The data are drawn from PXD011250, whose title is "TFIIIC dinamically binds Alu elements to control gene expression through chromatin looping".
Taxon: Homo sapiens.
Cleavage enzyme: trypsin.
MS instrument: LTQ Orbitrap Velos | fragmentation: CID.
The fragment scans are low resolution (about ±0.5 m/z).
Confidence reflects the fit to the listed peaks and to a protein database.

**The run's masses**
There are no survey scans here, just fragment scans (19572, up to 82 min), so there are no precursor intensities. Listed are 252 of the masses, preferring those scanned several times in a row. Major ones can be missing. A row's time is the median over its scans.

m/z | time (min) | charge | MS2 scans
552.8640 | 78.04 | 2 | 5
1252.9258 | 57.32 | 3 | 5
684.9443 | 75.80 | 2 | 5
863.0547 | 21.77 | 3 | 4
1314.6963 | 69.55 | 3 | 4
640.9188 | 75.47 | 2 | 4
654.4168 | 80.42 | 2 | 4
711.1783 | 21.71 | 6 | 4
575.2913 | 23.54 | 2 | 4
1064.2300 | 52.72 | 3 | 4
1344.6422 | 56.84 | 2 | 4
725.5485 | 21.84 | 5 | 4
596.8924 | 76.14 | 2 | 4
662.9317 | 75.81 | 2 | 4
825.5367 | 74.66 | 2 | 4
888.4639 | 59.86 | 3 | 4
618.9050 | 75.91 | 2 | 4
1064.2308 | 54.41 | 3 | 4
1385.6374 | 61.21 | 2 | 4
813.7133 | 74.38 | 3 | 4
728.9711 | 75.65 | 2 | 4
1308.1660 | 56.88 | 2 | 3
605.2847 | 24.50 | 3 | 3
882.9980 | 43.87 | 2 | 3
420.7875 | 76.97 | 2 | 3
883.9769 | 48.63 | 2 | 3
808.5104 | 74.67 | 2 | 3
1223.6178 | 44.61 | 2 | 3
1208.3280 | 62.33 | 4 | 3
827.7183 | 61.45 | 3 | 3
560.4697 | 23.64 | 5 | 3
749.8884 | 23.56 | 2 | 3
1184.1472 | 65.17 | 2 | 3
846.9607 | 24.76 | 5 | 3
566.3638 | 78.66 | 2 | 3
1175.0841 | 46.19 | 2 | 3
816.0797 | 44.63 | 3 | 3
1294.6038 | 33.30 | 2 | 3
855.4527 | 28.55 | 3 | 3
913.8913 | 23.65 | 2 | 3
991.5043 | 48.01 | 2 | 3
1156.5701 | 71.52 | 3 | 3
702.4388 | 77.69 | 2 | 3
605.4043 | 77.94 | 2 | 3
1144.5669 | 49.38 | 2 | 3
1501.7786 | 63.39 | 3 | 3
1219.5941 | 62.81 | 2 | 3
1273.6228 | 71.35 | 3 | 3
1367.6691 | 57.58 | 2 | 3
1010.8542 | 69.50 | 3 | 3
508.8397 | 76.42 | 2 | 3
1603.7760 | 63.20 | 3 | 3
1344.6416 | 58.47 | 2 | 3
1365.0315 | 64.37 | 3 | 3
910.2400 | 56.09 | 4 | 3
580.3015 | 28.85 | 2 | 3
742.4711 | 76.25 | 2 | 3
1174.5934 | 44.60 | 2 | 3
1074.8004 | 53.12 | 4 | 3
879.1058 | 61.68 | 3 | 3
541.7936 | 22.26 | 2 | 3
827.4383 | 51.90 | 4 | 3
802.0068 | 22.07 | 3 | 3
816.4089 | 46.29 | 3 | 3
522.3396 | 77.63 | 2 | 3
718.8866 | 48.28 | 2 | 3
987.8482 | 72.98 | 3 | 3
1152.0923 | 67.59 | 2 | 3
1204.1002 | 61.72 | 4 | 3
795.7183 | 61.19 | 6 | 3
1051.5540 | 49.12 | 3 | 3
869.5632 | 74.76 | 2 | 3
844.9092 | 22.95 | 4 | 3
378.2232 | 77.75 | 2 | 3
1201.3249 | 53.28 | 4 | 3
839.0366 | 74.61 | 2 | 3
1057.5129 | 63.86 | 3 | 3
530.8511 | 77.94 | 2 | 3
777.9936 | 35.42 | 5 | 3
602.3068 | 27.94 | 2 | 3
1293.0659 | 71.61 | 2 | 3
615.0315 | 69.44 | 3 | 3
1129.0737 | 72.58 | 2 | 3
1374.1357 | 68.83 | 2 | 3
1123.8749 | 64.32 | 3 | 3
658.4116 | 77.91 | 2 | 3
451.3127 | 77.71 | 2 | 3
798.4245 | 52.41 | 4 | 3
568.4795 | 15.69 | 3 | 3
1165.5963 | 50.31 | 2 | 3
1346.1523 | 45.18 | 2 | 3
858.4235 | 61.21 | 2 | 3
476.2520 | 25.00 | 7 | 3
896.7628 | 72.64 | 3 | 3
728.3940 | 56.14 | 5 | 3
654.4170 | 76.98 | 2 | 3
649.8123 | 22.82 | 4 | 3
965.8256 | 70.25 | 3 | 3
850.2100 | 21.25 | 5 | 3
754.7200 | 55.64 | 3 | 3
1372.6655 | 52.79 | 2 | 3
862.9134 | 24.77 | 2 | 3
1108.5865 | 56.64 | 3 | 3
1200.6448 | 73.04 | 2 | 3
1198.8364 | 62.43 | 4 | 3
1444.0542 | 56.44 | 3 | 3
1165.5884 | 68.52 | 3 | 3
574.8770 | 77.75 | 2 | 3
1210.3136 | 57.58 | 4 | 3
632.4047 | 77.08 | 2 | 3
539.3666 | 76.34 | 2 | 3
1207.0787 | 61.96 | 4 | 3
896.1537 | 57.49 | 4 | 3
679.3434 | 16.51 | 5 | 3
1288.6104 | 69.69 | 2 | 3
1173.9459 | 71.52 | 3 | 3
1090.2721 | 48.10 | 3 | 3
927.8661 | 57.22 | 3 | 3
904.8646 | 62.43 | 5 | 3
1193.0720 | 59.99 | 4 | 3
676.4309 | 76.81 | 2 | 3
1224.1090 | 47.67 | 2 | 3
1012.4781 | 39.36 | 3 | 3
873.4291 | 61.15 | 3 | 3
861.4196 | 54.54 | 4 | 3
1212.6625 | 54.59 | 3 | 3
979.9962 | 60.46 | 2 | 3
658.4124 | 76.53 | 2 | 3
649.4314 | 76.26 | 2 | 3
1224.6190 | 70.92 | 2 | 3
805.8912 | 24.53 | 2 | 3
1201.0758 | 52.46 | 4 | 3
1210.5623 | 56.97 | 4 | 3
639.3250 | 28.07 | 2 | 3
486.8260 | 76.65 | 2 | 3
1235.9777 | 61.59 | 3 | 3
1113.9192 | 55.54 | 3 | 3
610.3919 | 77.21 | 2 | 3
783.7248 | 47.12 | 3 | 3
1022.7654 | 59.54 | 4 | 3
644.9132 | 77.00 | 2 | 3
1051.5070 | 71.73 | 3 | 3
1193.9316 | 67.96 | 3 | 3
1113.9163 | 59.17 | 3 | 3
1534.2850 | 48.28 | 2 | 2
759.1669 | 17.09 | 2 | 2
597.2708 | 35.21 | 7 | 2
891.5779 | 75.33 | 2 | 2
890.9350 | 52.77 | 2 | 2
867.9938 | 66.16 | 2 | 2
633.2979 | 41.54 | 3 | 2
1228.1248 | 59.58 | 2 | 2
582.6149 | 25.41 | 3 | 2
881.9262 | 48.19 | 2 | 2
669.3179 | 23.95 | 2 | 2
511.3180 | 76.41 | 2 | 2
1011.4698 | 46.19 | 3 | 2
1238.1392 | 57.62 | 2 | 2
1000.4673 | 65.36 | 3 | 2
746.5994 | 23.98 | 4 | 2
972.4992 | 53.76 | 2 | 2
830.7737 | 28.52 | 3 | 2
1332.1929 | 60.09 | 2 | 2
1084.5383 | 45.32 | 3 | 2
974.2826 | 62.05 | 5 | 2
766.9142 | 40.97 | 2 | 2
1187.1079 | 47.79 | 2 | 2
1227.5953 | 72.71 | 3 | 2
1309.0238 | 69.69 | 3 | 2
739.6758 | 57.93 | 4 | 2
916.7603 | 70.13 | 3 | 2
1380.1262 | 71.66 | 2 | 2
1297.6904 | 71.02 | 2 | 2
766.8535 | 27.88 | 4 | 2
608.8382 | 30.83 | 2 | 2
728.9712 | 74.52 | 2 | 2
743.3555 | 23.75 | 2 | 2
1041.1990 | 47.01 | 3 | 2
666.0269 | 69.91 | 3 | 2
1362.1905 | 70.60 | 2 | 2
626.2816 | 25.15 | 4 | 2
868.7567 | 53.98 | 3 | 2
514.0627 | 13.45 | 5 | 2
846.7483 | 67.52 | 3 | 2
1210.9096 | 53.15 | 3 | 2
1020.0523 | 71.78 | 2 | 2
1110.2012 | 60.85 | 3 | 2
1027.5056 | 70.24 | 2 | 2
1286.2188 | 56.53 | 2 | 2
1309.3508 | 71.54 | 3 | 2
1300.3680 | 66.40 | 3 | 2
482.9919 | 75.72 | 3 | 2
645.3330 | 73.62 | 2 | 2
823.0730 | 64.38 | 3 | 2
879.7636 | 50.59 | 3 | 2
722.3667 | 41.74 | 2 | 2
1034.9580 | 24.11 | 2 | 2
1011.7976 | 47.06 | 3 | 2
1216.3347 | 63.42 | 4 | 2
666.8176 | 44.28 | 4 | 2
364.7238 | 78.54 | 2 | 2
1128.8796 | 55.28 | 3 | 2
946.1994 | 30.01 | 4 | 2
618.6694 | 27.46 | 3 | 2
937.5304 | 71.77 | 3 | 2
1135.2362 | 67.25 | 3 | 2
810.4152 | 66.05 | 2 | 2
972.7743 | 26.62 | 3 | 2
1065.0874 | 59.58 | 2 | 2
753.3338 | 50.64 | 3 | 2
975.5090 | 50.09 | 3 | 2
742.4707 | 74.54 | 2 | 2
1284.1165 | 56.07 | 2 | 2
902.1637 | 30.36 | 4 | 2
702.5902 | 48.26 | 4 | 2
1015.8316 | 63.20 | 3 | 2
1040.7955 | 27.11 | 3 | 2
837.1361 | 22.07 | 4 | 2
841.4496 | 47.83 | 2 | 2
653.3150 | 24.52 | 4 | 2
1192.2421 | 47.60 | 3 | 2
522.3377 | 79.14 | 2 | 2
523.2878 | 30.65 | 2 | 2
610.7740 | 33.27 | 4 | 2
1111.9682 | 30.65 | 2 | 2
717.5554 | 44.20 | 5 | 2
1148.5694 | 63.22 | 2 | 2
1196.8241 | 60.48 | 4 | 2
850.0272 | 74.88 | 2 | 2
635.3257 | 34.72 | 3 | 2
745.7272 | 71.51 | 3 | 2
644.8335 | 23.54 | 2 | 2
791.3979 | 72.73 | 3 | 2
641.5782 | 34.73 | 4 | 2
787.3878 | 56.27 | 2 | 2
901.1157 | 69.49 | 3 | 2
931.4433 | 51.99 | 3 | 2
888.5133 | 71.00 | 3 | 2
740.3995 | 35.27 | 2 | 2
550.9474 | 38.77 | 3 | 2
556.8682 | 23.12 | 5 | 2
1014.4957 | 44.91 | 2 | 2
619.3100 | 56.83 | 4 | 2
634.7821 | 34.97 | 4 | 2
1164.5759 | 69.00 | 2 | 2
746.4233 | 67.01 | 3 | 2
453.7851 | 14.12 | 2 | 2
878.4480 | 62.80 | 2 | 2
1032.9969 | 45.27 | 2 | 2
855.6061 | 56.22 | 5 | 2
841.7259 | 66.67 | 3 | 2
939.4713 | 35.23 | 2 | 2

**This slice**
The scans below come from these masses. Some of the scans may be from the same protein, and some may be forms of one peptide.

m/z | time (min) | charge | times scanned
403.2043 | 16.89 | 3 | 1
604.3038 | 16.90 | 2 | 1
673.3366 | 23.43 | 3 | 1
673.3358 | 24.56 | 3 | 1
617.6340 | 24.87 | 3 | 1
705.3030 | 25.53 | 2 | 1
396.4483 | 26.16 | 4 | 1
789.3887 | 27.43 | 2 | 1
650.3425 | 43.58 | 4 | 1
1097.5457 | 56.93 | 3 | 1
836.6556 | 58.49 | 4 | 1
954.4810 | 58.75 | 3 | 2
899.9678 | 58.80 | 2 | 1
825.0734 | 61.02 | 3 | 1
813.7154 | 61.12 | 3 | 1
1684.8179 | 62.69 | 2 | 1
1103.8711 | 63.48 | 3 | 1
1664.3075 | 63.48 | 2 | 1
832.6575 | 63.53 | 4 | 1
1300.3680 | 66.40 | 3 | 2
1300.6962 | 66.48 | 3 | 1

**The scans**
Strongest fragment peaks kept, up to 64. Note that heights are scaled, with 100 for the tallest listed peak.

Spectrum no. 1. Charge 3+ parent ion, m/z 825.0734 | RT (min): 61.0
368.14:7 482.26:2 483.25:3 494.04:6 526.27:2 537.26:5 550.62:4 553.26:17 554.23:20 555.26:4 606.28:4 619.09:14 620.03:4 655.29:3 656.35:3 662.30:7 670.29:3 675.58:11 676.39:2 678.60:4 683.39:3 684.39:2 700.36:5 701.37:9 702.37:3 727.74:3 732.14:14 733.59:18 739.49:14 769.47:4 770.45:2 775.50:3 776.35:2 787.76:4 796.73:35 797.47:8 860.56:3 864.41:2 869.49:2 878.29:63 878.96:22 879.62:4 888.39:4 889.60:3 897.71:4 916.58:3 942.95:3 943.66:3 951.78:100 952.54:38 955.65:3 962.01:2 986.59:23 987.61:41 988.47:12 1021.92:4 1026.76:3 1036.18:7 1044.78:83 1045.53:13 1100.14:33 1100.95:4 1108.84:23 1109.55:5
Best match: EQQNAFYEILHLPN[Deamidated]LTEEQR
Probability correct: 85%
From: Immunoglobulin G-binding protein A (spa, P38507, Staphylococcus aureus), a common contaminant
Peak identities: {"368.14": "b(3)-H2O", "553.26": "b(5)-H2O", "554.23": "b(5)-NH3", "555.26": "b(5)-NH3 iso1", "619.09": "b(10)^2 or y(10)^2", "662.30": "y(5)", "700.36": "b(6)-H2O", "701.37": "b(6)-NH3", "702.37": "b(6)-NH3 iso1", "732.14": "y(12)^2", "739.49": "y(18)^3", "775.50": "y(6)", "796.73": "y(13)^2", "878.29": "y(14)^2", "951.78": "y(15)^2", "987.61": "y(8) or y(16)^2", "1044.78": "y(17)^2", "1108.84": "y(18)^2"}

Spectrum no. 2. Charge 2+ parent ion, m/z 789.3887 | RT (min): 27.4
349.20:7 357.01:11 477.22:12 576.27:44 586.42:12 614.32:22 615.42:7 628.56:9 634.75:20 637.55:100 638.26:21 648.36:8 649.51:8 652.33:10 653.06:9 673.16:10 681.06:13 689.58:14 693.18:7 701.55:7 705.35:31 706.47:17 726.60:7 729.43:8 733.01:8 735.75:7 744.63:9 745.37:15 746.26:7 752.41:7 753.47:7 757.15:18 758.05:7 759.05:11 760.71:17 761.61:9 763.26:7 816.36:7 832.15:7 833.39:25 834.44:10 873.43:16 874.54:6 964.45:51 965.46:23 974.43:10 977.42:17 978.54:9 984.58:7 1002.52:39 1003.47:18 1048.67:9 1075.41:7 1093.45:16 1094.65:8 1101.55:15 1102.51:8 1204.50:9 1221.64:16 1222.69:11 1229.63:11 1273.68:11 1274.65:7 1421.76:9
Best match: LSRQEMQEVQSSR
Probability correct: 99%
From: Heterogeneous nuclear ribonucleoproteins A2/B1 (HNRNPA2B1, P22626)
Peak identities: {"349.20": "y(3)", "477.22": "y(4)", "576.27": "y(5)", "586.42": "a(5)", "614.32": "b(5)", "615.42": "b(5) iso1", "689.58": "y(11)^2", "705.35": "y(6)", "706.47": "y(6) iso1", "733.01": "y(12)^2", "745.37": "b(6)", "746.26": "b(6) iso1", "816.36": "y(7)-NH3", "833.39": "y(7)", "834.44": "y(7) iso1", "873.43": "b(7)", "874.54": "b(7) iso1", "964.45": "y(8)", "965.46": "y(8) iso1", "974.43": "a(8)", "984.58": "b(8)-H2O", "1002.52": "b(8)", "1003.47": "b(8) iso1", "1075.41": "y(9)-H2O", "1093.45": "y(9)", "1094.65": "y(9) iso1", "1101.55": "b(9)", "1102.51": "b(9) iso1", "1204.50": "y(10)-NH3", "1221.64": "y(10)", "1222.69": "y(10) iso1", "1229.63": "b(10)"}

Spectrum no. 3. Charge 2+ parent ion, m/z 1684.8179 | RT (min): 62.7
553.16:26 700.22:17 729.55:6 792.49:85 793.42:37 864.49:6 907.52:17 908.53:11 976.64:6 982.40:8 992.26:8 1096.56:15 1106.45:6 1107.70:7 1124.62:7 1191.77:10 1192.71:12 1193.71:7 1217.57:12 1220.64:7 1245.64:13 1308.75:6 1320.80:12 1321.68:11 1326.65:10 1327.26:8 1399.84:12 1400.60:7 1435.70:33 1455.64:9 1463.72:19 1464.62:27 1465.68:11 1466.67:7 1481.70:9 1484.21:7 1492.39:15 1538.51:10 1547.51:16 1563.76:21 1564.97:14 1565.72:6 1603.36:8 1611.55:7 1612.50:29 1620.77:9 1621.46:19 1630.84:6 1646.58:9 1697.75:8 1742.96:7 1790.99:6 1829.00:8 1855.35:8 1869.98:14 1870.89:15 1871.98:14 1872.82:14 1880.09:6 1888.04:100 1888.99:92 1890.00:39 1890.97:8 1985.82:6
Best match: EQQNAFYEILNMPNLNEEQRN[Deamidated]GFIQSLK
Probability correct: 85%
From: Immunoglobulin G-binding protein A (spa, P38507, Staphylococcus aureus), a common contaminant
Peak identities: {"553.16": "b(5)-H2O", "700.22": "b(6)-H2O", "792.49": "y(7)", "793.42": "y(7) iso1", "864.49": "b(7)-NH3", "907.52": "y(8)", "908.53": "y(8) iso1", "982.40": "a(8)", "1106.45": "b(9)-NH3", "1191.77": "y(10)", "1320.80": "y(11)", "1321.68": "y(11) iso1", "1326.65": "y(22)^2", "1399.84": "y(23)^2", "1435.70": "y(24)^2", "1463.72": "b(12)-H2O", "1464.62": "b(12)-NH3", "1465.68": "b(12)-NH3 iso1", "1481.70": "b(12)", "1492.39": "y(25)^2", "1547.51": "y(26)-H2O^2", "1563.76": "y(13)", "1790.99": "y(15)", "1869.98": "y(16)-H2O", "1870.89": "y(16)-H2O iso1", "1888.04": "y(16)", "1888.99": "y(16) iso1"}

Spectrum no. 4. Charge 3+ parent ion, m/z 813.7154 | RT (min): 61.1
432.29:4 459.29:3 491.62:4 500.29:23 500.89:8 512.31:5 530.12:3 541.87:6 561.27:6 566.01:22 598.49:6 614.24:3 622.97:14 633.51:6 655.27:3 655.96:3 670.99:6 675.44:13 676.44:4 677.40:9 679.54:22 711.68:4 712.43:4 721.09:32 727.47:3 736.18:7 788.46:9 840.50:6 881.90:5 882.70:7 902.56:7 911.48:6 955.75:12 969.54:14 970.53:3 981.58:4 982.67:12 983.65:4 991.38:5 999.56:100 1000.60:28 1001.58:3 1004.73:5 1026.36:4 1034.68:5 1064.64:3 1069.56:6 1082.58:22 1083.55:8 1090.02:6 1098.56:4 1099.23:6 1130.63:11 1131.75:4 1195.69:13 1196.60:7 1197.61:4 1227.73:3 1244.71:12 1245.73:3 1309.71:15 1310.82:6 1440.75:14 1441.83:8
Best match: DQQSAFYEILNMPNLNEEQR
Probability correct: 99%
From: Immunoglobulin G-binding protein A (spa, P38507, Staphylococcus aureus), a common contaminant
Peak identities: {"432.29": "y(3)", "459.29": "b(4)", "500.29": "y(8)^2", "512.31": "b(5)-H2O", "561.27": "y(4)", "566.01": "y(9)^2", "598.49": "b(10)^2", "622.97": "y(10)^2", "675.44": "y(5)", "676.44": "y(5) iso1", "677.40": "b(6)", "679.54": "y(11)^2", "721.09": "b(12)^2", "736.18": "y(12)^2", "788.46": "y(6)", "840.50": "b(7)", "902.56": "y(7)", "955.75": "y(15)^2", "969.54": "b(8)", "970.53": "b(8) iso1", "981.58": "y(8)-H2O", "999.56": "y(8)", "1000.60": "y(8) iso1", "1004.73": "b(17)^2", "1034.68": "y(17)^2", "1064.64": "b(9)-H2O", "1082.58": "b(9)", "1083.55": "b(9) iso1", "1098.56": "y(18)^2", "1130.63": "y(9)", "1131.75": "y(9) iso1", "1195.69": "b(10)", "1196.60": "b(10) iso1", "1244.71": "y(10)", "1245.73": "y(10) iso1", "1309.71": "b(11)", "1310.82": "b(11) iso1", "1440.75": "b(12)", "1441.83": "b(12) iso1"}

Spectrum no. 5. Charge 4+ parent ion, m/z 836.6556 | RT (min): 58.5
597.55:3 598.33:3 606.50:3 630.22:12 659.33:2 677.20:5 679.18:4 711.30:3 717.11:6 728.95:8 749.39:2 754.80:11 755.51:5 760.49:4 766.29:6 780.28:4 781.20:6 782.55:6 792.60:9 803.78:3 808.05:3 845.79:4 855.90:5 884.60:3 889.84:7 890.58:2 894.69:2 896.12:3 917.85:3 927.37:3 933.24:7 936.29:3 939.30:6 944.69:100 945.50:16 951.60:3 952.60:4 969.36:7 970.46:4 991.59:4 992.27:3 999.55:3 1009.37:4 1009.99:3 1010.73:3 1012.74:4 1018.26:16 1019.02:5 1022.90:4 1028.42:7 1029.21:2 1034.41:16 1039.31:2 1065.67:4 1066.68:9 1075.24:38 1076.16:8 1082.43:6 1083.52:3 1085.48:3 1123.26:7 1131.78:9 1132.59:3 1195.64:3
Compared with scan 4, the neutral mass is about 904.47 Da heavier. Recurring here: scan 4's b(6), b(8), b(9) and b(10). Shifted by that mass, divided by the ion's charge: that scan's y(9)^2 to 1018.26 (y(17)^2 here), y(10)^2 to 1075.24 (y(18)^2 here), y(11)^2 to 1131.78 (y(19)^2 here).
Best match: DQQSAFYEILNM[Oxidation]PNLNEEQRN[Deamidated]GFIQSLK
Probability correct: 65%
Alternative assignments: DQQSAFYEILNM[Oxidation]PNLN[Deamidated]EEQRNGFIQSLK, 10%
From: Immunoglobulin G-binding protein A (spa, P38507, Staphylococcus aureus), a common contaminant, if the peptide is right
Peak identities for the first candidate: {"630.22": "y(16)^3", "677.20": "b(6)", "728.95": "b(12)^2", "754.80": "y(19)^3", "792.60": "y(7) or y(20)^3", "944.69": "y(16)^2", "969.36": "b(8)", "970.46": "b(8) iso1", "1018.26": "y(17)^2", "1034.41": "y(26)^3", "1075.24": "y(18)^2", "1082.43": "b(9)", "1083.52": "b(9) iso1", "1131.78": "y(19)^2", "1195.64": "b(10)"}

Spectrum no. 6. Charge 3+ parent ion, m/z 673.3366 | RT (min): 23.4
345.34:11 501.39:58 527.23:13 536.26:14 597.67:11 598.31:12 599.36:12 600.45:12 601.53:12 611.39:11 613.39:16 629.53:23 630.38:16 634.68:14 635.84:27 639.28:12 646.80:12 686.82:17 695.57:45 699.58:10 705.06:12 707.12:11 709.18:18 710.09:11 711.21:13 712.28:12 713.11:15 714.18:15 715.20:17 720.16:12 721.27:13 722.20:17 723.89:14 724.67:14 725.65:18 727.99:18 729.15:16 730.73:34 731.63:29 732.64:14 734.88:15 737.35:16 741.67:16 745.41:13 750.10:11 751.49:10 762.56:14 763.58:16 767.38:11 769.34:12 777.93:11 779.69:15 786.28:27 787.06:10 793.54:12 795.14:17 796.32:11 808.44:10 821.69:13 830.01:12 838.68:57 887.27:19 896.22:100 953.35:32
Best match: LNDSQAPKADAQQN[Deamidated]KFNK
Probability correct: 75%
Alternative assignments: LNDSQAPKADAQQNKFN[Deamidated]K, 10%; LNDSQAPKADAQQ[Deamidated]NKFNK, 5%; LNDSQAPKADAQ[Deamidated]QNKFNK, 5%
From: Immunoglobulin G-binding protein A (spa, P38507, Staphylococcus aureus), a common contaminant
Peak identities for the first candidate: {"536.26": "y(4)", "646.80": "y(11)^2", "695.57": "y(12)^2", "730.73": "y(13)^2", "795.14": "y(14)^2", "838.68": "y(15)^2", "896.22": "y(16)^2", "953.35": "y(17)^2"}

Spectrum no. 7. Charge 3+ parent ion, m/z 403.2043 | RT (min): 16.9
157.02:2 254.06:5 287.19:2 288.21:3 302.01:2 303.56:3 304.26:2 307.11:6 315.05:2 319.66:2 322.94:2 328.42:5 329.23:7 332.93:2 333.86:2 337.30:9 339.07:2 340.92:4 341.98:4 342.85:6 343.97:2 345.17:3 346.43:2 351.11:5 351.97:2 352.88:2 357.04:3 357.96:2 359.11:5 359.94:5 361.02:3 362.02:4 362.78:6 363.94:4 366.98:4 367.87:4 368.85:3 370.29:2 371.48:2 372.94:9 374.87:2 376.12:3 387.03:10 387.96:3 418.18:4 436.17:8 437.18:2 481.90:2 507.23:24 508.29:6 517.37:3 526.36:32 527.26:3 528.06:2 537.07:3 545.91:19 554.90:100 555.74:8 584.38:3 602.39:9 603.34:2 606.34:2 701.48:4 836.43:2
Best match: VGSKTEVAEC[Carbamidomethyl]K
Probability correct: 99%
From: General transcription factor 3C polypeptide 4 (GTF3C4, Q9UKN8)
Peak identities: {"157.02": "b(2)", "307.11": "y(2)", "387.03": "b(8)^2", "418.18": "y(3)-H2O", "436.17": "y(3)", "437.18": "y(3) iso1", "507.23": "y(4)", "508.29": "y(4) iso1", "526.36": "y(9)^2", "545.91": "y(10)-H2O^2", "554.90": "y(10)^2", "602.39": "b(6)", "603.34": "b(6) iso1", "606.34": "y(5)", "701.48": "b(7)", "836.43": "y(7)"}

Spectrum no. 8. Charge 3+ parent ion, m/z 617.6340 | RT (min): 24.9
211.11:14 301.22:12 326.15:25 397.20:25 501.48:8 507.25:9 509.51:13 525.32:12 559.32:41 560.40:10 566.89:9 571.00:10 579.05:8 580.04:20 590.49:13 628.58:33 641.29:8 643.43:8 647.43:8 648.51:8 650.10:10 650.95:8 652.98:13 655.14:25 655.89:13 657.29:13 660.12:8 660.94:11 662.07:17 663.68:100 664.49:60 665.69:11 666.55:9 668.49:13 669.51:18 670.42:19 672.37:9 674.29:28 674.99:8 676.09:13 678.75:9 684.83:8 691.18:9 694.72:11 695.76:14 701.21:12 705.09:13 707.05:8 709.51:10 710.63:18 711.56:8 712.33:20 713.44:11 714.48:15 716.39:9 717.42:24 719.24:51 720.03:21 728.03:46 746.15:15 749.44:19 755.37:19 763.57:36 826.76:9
Best match: LN[Ammonia-loss]DAQAPKEEDNNKPGK
Probability correct: 70%
From: Immunoglobulin G-binding protein A (spa, P38507, Staphylococcus aureus), a common contaminant, if the peptide is right
Peak identities: {"211.11": "b(2)", "301.22": "y(3)", "326.15": "b(3)", "397.20": "b(4)", "525.32": "b(5) or y(5)-H2O", "580.04": "y(10)^2 or y(16)^3", "628.58": "y(11)^2", "657.29": "y(6)", "663.68": "y(12)^2", "728.03": "y(13)^2", "763.57": "y(14)^2"}

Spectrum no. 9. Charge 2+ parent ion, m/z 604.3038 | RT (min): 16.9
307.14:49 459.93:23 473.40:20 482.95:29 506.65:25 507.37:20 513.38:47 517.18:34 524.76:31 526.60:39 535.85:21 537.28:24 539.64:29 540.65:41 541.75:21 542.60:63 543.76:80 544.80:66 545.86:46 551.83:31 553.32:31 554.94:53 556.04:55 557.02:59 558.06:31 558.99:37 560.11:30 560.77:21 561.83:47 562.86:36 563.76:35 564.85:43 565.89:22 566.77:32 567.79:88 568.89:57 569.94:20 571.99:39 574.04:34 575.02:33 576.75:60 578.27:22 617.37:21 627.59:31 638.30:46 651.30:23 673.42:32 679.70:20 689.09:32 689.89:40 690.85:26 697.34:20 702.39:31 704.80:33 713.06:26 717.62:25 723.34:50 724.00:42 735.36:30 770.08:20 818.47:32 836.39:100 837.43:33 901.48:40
Same neutral mass as scan 7, at another charge and at about the same time. Shared peaks include that scan's y(2), y(4), y(7) and y(10)^2.
Best match: VGSKTEVAEC[Carbamidomethyl]K
Probability correct: 99%
From: General transcription factor 3C polypeptide 4 (GTF3C4, Q9UKN8)
Peak identities: {"307.14": "y(2)", "473.40": "b(5)", "482.95": "y(8)^2", "507.37": "y(4)", "554.94": "y(10)^2", "735.36": "y(6)", "836.39": "y(7)", "837.43": "y(7) iso1", "901.48": "b(9)"}

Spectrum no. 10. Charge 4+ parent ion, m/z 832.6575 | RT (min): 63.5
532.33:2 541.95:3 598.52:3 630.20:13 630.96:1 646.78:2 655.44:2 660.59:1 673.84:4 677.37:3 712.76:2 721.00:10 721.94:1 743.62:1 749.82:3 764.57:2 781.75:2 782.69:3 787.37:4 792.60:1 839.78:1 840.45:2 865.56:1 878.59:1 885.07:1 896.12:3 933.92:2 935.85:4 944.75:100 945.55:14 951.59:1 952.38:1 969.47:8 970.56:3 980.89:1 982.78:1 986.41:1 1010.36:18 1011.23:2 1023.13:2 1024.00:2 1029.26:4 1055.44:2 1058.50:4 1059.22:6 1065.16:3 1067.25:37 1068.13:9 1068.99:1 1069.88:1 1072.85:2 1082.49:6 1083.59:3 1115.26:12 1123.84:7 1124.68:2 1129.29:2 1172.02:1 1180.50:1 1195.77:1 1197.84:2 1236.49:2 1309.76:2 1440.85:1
Compared with scan 4, this peptide measures about 888.48 Da heavier. The peaks in common include scan 4's b(6), b(8), b(9), b(11) and b(12)^2. Moved by the same mass, divided by the ion's charge: scan 4's y(8)^2 to 944.75 (y(16)^2 here), y(9)^2 to 1010.36 (y(17)^2 here), y(10)^2 to 1067.25 (y(18)^2 here), y(11)^2 to 1123.84 (y(19)^2 here).
Best match: DQQSAFYEILNMPNLNEEQRN[Deamidated]GFIQSLK
Probability correct: 85%
Alternative assignments: DQQSAFYEILNMPN[Deamidated]LNEEQRNGFIQSLK, 5%
From: Immunoglobulin G-binding protein A (spa, P38507, Staphylococcus aureus), a common contaminant
Peak identities for the first candidate: {"630.20": "y(16)^3", "673.84": "y(17)^3", "677.37": "b(6)", "721.00": "b(12)^2", "782.69": "y(13)^2", "787.37": "y(20)^3", "896.12": "y(15)^2", "944.75": "y(16)^2", "969.47": "b(8)", "970.56": "b(8) iso1", "1010.36": "y(17)^2", "1067.25": "y(18)^2", "1082.49": "b(9)", "1083.59": "b(9) iso1", "1123.84": "y(19)^2", "1309.76": "b(11)"}

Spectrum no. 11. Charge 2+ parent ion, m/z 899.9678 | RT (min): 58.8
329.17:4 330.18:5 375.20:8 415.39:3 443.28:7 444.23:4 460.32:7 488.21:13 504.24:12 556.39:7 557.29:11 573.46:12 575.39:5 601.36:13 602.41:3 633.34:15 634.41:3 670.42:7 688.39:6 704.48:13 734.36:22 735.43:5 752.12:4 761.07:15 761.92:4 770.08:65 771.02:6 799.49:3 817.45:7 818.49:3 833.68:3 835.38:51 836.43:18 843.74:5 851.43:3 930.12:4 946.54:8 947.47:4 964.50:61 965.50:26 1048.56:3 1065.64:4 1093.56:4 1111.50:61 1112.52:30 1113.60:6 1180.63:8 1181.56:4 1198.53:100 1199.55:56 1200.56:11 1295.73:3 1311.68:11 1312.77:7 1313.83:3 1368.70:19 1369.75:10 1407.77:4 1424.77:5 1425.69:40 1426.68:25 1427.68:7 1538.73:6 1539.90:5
Best match: LFIGGLSFETTEESLR
Probability correct: 99%
From: Heterogeneous nuclear ribonucleoproteins A2/B1 (HNRNPA2B1, P22626)
Peak identities: {"375.20": "y(3)", "460.32": "a(5)", "488.21": "b(5)", "504.24": "y(4)", "556.39": "y(9)^2", "573.46": "a(6)", "601.36": "b(6)", "602.41": "b(6) iso1", "633.34": "y(5)", "634.41": "y(5) iso1", "670.42": "b(7)-H2O", "688.39": "b(7)", "704.48": "y(13)-H2O^2", "734.36": "y(6)", "735.43": "y(6) iso1", "761.07": "y(14)-H2O^2", "770.08": "y(14)^2", "835.38": "y(7)", "836.43": "y(7) iso1", "946.54": "b(9)-H2O", "964.50": "y(8) or b(9)", "1048.56": "b(10)-NH3", "1065.64": "b(10)", "1093.56": "y(9)-H2O", "1111.50": "y(9)", "1112.52": "y(9) iso1", "1198.53": "y(10)", "1199.55": "y(10) iso1", "1295.73": "b(12)", "1311.68": "y(11)", "1312.77": "y(11) iso1", "1368.70": "y(12)", "1369.75": "y(12) iso1", "1424.77": "b(13)", "1425.69": "y(13)", "1426.68": "y(13) iso1", "1538.73": "y(14)", "1539.90": "y(14) iso1"}

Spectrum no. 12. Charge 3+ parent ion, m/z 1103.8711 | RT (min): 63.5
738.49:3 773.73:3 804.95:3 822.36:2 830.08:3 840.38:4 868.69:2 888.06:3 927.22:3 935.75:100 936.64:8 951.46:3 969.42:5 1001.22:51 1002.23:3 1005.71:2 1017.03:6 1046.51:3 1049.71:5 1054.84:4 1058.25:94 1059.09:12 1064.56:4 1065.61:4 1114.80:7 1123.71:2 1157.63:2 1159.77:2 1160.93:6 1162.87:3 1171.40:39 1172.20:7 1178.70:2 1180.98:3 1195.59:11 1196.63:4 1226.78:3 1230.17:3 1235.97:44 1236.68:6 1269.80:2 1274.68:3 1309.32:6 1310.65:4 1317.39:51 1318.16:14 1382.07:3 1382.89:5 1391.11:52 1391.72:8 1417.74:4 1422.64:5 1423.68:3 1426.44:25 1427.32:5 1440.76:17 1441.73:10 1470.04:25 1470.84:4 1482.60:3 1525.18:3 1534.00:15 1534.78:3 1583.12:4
Best match: DQQSAFYEILNMPNLN[Ammonia-loss]EEQRNGFIQSLK
Probability correct: 20%
Alternative assignments: DQQSAFYEILNMPNLNEEQRN[Ammonia-loss]GFIQSLK, 20%; DQQSAFYEILNMPNLNEEQ[Ammonia-loss]RNGFIQSLK, 15%; DQQSAFYEILNMPNLNEEQRNGFIQ[Ammonia-loss]SLK, 10%
From: Immunoglobulin G-binding protein A (spa, P38507, Staphylococcus aureus), a common contaminant, if the peptide is right
Peak identities for the first candidate: {"822.36": "b(7)-H2O", "830.08": "y(14)^2", "840.38": "b(7)", "935.75": "y(16)^2", "969.42": "b(8)", "1001.22": "y(17)^2", "1058.25": "y(18)^2", "1064.56": "b(9)-H2O", "1114.80": "y(19)^2", "1171.40": "y(20)^2", "1195.59": "b(10)", "1196.63": "b(10) iso1", "1235.97": "y(21)^2", "1317.39": "y(22)^2", "1391.11": "y(23)^2", "1422.64": "b(12)-H2O", "1426.44": "y(24)^2", "1440.76": "b(12)", "1441.73": "b(12) iso1", "1470.04": "y(25)^2", "1534.00": "y(26)^2"}

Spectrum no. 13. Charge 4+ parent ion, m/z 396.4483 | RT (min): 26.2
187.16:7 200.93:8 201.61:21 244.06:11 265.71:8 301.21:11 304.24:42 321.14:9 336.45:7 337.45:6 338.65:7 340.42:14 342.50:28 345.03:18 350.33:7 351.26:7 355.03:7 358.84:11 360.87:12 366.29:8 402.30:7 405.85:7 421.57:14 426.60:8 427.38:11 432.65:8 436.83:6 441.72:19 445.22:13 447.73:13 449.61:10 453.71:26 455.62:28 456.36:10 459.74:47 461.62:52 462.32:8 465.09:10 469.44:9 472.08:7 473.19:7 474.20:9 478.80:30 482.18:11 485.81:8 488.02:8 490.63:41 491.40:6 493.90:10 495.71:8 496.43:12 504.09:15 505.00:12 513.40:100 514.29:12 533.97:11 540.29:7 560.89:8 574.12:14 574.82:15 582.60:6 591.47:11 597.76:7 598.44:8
Best match: EAATSTLGGLGFSSER
Probability correct: 90%
From: BCL-6 corepressor (BCOR, Q6W2J9)
Peak identities: {"244.06": "a(3)", "304.24": "y(2)", "366.29": "b(8)^2"}

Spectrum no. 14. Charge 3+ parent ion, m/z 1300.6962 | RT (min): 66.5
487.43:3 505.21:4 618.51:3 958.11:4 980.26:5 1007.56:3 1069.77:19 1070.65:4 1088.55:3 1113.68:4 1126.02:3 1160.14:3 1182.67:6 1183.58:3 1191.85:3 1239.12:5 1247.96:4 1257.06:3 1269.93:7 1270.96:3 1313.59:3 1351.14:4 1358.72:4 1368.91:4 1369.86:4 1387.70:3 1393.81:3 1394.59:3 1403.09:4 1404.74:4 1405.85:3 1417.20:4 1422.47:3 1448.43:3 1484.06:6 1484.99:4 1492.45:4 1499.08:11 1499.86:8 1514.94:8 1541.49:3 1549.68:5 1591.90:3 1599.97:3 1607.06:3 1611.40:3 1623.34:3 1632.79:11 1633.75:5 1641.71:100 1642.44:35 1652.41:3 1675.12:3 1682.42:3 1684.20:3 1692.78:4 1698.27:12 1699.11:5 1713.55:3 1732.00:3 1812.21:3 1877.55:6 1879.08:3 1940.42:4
Best match: NSFGVIPSTPLAIHTPLMPN[Deamidated]QSIDVSLPLNTLGPVMK
Probability correct: 55%
Alternative assignments: NSFGVIPSTPLAIHTPLMPNQ[Deamidated]SIDVSLPLNTLGPVMK, 20%
From: AP-2 complex subunit beta (AP2B1, P63010), if the peptide is right
Peak identities for the first candidate: {"505.21": "b(5)", "618.51": "b(6)", "1069.77": "y(10)", "1070.65": "y(10) iso1", "1113.68": "b(11)", "1182.67": "y(11)", "1183.58": "y(11) iso1", "1269.93": "y(12)", "1270.96": "y(12) iso1", "1368.91": "y(13)", "1484.06": "y(14)", "1484.99": "y(14) iso1", "1499.08": "y(28)^2", "1632.79": "b(16)", "1633.75": "b(16) iso1", "1641.71": "y(31)^2", "1684.20": "y(16)", "1698.27": "y(32)^2", "1877.55": "b(36)^2"}

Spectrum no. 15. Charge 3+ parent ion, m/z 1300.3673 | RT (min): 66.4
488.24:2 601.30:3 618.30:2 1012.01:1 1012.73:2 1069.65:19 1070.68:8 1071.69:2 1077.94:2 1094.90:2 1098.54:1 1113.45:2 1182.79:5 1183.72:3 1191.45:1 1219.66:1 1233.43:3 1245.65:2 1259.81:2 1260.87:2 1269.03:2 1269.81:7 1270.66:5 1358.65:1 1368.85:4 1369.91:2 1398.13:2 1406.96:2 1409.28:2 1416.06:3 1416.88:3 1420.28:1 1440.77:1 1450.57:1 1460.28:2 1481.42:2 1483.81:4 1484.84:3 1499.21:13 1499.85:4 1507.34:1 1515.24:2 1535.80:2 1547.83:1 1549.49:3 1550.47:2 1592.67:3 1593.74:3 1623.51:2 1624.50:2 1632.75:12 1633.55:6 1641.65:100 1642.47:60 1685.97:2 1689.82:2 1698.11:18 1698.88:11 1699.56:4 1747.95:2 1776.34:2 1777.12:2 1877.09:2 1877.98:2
Best match: NSFGVIPSTPLAIHTPLMPNQSIDVSLPLNTLGPVMK
Probability correct: 99%
From: AP-2 complex subunit beta (AP2B1, P63010)
Peak identities: {"601.30": "b(6)-NH3", "618.30": "b(6)", "1069.65": "y(10)", "1070.68": "y(10) iso1", "1269.81": "y(12)", "1270.66": "y(12) iso1", "1368.85": "y(13)", "1369.91": "y(13) iso1", "1416.06": "b(27)^2", "1483.81": "y(14)", "1484.84": "y(14) iso1", "1499.21": "y(28)^2", "1549.49": "y(29)^2", "1641.65": "y(31)^2", "1698.11": "y(32)^2", "1877.09": "b(18)", "1877.98": "b(18) iso1"}

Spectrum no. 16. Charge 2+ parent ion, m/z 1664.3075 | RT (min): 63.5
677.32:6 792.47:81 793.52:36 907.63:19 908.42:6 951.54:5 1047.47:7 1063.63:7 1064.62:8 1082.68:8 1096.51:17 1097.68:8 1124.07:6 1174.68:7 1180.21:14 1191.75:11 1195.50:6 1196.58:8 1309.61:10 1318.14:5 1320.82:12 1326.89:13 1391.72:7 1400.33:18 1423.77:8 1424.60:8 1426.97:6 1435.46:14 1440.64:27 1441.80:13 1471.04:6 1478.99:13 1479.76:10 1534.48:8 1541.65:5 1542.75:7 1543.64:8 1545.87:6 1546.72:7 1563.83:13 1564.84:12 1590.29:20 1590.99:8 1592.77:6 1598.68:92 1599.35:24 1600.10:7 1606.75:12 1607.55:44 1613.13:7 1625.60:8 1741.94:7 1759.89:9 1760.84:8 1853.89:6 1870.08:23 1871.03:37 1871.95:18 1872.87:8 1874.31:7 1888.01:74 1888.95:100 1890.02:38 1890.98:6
Same neutral mass as scan 10, at another charge and at about the same time. Recurring here: scan 10's b(6), b(9) and b(11).
Best match: DQQSAFYEILNMPNLNEEQRN[Deamidated]GFIQSLK
Probability correct: 90%
From: Immunoglobulin G-binding protein A (spa, P38507, Staphylococcus aureus), a common contaminant
Peak identities: {"677.32": "b(6)", "792.47": "y(7)", "793.52": "y(7) iso1", "907.63": "y(8)", "951.54": "b(8)-H2O", "1063.63": "y(9)", "1064.62": "b(9)-H2O", "1082.68": "b(9)", "1174.68": "y(10)-NH3", "1180.21": "y(20)^2", "1191.75": "y(10)", "1195.50": "b(10)", "1309.61": "b(11)", "1320.82": "y(11)", "1423.77": "b(12)-NH3", "1424.60": "b(12)-NH3 iso1", "1435.46": "y(24)^2", "1440.64": "b(12)", "1441.80": "b(12) iso1", "1478.99": "y(25)^2", "1542.75": "y(26)^2", "1545.87": "y(13)-H2O", "1546.72": "y(13)-NH3", "1563.83": "y(13)", "1564.84": "y(13) iso1", "1606.75": "y(27)^2", "1870.08": "y(16)-H2O", "1888.01": "y(16)", "1888.95": "y(16) iso1"}

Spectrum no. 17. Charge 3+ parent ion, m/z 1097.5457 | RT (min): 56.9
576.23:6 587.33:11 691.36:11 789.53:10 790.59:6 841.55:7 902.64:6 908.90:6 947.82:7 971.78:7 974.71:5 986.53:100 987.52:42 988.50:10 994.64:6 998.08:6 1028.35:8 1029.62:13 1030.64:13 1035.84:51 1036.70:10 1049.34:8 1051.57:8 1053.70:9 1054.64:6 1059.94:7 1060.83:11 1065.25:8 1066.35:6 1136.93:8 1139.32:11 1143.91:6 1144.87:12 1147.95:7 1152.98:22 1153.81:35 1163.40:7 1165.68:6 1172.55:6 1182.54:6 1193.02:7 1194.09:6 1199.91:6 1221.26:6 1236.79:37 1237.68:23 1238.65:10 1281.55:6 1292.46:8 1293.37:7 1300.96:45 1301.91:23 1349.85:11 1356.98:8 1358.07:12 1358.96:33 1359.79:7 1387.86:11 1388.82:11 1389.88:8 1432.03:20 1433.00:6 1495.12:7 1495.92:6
Best match: ADNKFN[Deamidated]KEQQNAFYEILHLPNLTEEQR
Probability correct: 30%
Alternative assignments: ADNKFNKEQQN[Deamidated]AFYEILHLPNLTEEQR, 25%; ADNKFNKEQ[Deamidated]QNAFYEILHLPNLTEEQR, 10%; ADNKFNKEQQ[Deamidated]NAFYEILHLPNLTEEQR, 10%
From: Immunoglobulin G-binding protein A (spa, P38507, Staphylococcus aureus), a common contaminant, if the peptide is right
Peak identities for the first candidate: {"576.23": "b(5)", "691.36": "b(6)", "971.78": "b(16)^2", "986.53": "y(8)", "987.52": "y(8) iso1", "1028.35": "b(17)^2", "1035.84": "y(25)^3", "1152.98": "b(19)^2", "1236.79": "y(10) or y(20)^2", "1300.96": "y(21)^2", "1349.85": "y(11)", "1358.07": "y(22)^2", "1432.03": "y(23)^2"}

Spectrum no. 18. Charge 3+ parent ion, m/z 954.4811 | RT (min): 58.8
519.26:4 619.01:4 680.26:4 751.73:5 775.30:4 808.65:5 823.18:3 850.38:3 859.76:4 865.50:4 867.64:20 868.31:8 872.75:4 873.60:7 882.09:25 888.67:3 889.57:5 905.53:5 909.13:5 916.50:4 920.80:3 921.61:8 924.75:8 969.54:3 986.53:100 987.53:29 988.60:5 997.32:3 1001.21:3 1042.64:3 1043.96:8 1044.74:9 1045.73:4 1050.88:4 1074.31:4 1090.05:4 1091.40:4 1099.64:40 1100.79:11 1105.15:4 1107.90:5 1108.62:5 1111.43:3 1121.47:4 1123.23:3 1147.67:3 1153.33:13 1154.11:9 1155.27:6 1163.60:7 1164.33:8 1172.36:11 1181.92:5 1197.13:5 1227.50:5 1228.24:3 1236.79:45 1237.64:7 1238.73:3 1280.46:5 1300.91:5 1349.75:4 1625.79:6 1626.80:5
Best match: FNKEQQNAFYEILHLPNLTEEQR
Probability correct: 99%
From: Immunoglobulin G-binding protein A (spa, P38507, Staphylococcus aureus), a common contaminant
Peak identities: {"519.26": "b(4)", "867.64": "y(21)^3", "882.09": "b(14)^2", "969.54": "y(8)-NH3", "986.53": "y(8)", "987.53": "y(8) iso1", "1043.96": "y(17)^2 or b(17)^2", "1099.64": "y(9)", "1172.36": "y(19)^2", "1236.79": "y(10) or y(20)^2", "1280.46": "b(21)^2", "1300.91": "y(21)^2", "1349.75": "y(11)", "1625.79": "b(13)", "1626.80": "b(13) iso1"}

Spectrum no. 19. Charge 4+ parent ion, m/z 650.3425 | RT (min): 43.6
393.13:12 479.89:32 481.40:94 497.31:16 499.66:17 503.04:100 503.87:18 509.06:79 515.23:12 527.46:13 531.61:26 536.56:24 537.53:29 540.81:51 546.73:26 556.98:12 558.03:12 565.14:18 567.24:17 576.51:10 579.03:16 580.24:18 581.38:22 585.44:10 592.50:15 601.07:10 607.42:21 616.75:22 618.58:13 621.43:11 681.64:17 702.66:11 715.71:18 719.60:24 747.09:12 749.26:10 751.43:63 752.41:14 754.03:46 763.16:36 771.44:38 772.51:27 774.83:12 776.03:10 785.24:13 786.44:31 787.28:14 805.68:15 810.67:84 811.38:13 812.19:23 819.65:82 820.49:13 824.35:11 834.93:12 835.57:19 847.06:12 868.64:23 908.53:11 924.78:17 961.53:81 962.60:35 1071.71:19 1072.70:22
Best match: AGLNVHNSHVTGLHSLPIVSMTADK
Probability correct: 99%
From: General transcription factor 3C polypeptide 4 (GTF3C4, Q9UKN8)
Peak identities: {"481.40": "y(9)^2", "509.06": "b(15)^3", "515.23": "b(10)^2", "565.14": "y(5)", "592.50": "b(6)", "719.60": "b(14)^2", "751.43": "y(7)", "752.41": "y(7) iso1", "754.03": "b(15)-H2O^2", "763.16": "b(15)^2", "786.44": "y(22)^3", "810.67": "b(16)-H2O^2", "819.65": "b(16)^2", "834.93": "y(16)^2", "924.78": "b(18)^2", "961.53": "y(9)", "962.60": "y(9) iso1", "1072.70": "y(20)^2"}

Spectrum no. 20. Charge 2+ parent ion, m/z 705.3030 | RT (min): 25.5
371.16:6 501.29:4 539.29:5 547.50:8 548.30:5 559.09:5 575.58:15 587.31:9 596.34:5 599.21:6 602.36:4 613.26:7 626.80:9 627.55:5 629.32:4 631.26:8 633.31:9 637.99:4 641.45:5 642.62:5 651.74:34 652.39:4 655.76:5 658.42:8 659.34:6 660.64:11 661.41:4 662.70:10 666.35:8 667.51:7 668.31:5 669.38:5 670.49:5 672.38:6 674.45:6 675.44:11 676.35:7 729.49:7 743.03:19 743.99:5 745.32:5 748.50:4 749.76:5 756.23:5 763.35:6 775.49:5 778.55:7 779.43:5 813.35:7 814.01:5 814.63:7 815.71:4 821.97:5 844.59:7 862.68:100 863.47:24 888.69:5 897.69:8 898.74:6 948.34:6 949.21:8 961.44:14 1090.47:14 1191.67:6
Best match: SN[Deamidated]TAGSQSQVETEA
Probability correct: 70%
Alternative assignments: SNTAGSQ[Deamidated]SQVETEA, 10%
From: Peptidyl-prolyl cis-trans isomerase FKBP4 (FKBP4, Q02790)
Peak identities for the first candidate: {"501.29": "b(6)-H2O", "629.32": "b(7)-H2O", "658.42": "y(6)-H2O", "745.32": "y(7)-H2O", "763.35": "y(7)", "862.68": "b(9)", "961.44": "b(10)", "1090.47": "b(11)", "1191.67": "b(12)"}

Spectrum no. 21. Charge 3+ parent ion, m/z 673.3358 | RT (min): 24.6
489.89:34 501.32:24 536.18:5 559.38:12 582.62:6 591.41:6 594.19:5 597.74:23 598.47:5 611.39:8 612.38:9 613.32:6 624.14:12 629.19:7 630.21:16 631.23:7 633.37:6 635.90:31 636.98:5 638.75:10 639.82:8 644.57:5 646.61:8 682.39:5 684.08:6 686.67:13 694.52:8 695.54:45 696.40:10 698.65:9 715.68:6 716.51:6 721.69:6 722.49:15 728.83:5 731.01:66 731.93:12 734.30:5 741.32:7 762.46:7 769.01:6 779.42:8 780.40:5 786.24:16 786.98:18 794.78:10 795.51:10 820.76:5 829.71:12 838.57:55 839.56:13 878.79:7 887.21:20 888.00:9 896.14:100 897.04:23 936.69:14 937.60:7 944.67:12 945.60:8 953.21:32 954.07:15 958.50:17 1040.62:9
Best match: LNDSQAPKADAQQNKFN[Deamidated]K
Probability correct: 65%
Alternative assignments: LNDSQAPKADAQQN[Deamidated]KFNK, 25%; LNDSQAPKADAQQ[Deamidated]NKFNK, 5%
From: Immunoglobulin G-binding protein A (spa, P38507, Staphylococcus aureus), a common contaminant
Peak identities for the first candidate: {"489.89": "y(8)^2", "597.74": "y(16)^3", "629.19": "b(6)", "633.37": "y(5)-H2O", "635.90": "y(17)^3", "695.54": "y(12)^2", "731.01": "y(13)^2", "741.32": "b(14)^2", "779.42": "y(6)", "780.40": "y(6) iso1", "794.78": "y(14)^2", "838.57": "y(15)^2", "896.14": "y(16)^2", "936.69": "b(17)^2", "953.21": "y(17)^2", "1040.62": "b(10)"}

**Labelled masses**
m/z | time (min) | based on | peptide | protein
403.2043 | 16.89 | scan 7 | VGSKTEVAEC[Carbamidomethyl]K | GTF3C4
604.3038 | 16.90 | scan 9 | VGSKTEVAEC[Carbamidomethyl]K | GTF3C4
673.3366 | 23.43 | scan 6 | LNDSQAPKADAQQN[Deamidated]KFNK (site uncertain) | spa of Staphylococcus aureus, a contaminant
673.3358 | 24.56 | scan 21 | LNDSQAPKADAQQNKFN[Deamidated]K (site uncertain) | spa of Staphylococcus aureus, a contaminant
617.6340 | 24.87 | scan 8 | LN[Ammonia-loss]DAQAPKEEDNNKPGK (uncertain) | spa of Staphylococcus aureus, a contaminant, if the peptide is right
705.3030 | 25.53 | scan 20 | SN[Deamidated]TAGSQSQVETEA (site uncertain) | FKBP4
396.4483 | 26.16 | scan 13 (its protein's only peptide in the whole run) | EAATSTLGGLGFSSER | BCOR (rests on one peptide)
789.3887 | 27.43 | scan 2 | LSRQEMQEVQSSR | HNRNPA2B1
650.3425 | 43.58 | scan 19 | AGLNVHNSHVTGLHSLPIVSMTADK | GTF3C4
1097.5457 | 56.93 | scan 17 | ADNKFN[Deamidated]KEQQNAFYEILHLPNLTEEQR (only a guess) | spa of Staphylococcus aureus, a contaminant, if the peptide is right
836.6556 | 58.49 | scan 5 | DQQSAFYEILNM[Oxidation]PNLNEEQRN[Deamidated]GFIQSLK (uncertain) | spa of Staphylococcus aureus, a contaminant, if the peptide is right
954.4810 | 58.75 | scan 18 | FNKEQQNAFYEILHLPNLTEEQR | spa of Staphylococcus aureus, a contaminant
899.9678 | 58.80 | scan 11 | LFIGGLSFETTEESLR | HNRNPA2B1
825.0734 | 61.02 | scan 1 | EQQNAFYEILHLPN[Deamidated]LTEEQR | spa of Staphylococcus aureus, a contaminant
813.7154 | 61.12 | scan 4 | DQQSAFYEILNMPNLNEEQR | spa of Staphylococcus aureus, a contaminant
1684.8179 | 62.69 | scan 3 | EQQNAFYEILNMPNLNEEQRN[Deamidated]GFIQSLK | spa of Staphylococcus aureus, a contaminant
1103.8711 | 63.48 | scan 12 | DQQSAFYEILNMPNLN[Ammonia-loss]EEQRNGFIQSLK (only a guess) | spa of Staphylococcus aureus, a contaminant, if the peptide is right
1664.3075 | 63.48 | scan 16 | DQQSAFYEILNMPNLNEEQRN[Deamidated]GFIQSLK | spa of Staphylococcus aureus, a contaminant
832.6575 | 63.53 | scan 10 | DQQSAFYEILNMPNLNEEQRN[Deamidated]GFIQSLK (site uncertain) | spa of Staphylococcus aureus, a contaminant
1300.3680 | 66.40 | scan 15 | NSFGVIPSTPLAIHTPLMPNQSIDVSLPLNTLGPVMK | AP2B1
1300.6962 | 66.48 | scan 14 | NSFGVIPSTPLAIHTPLMPN[Deamidated]QSIDVSLPLNTLGPVMK (uncertain) | AP2B1, if the peptide is right

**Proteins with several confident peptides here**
- Scans 1, 3, 4, 6, 10, 16, 18 and 21: 6 peptides of Immunoglobulin G-binding protein A (spa, P38507, Staphylococcus aureus), a common contaminant. These scans cover residues 85-130, 161-188 and 274-296 of its 508 residues. Scans 5, 8, 12 and 17 may belong here too.
- Scans 2 and 11: 2 peptides of Heterogeneous nuclear ribonucleoproteins A2/B1 (HNRNPA2B1, P22626). These scans cover residues 23-38 and 188-200 of its 353 residues.
- Scans 7, 9 and 19: 2 peptides of General transcription factor 3C polypeptide 4 (GTF3C4, Q9UKN8). These scans cover residues 120-130 and 409-433 of its 822 residues.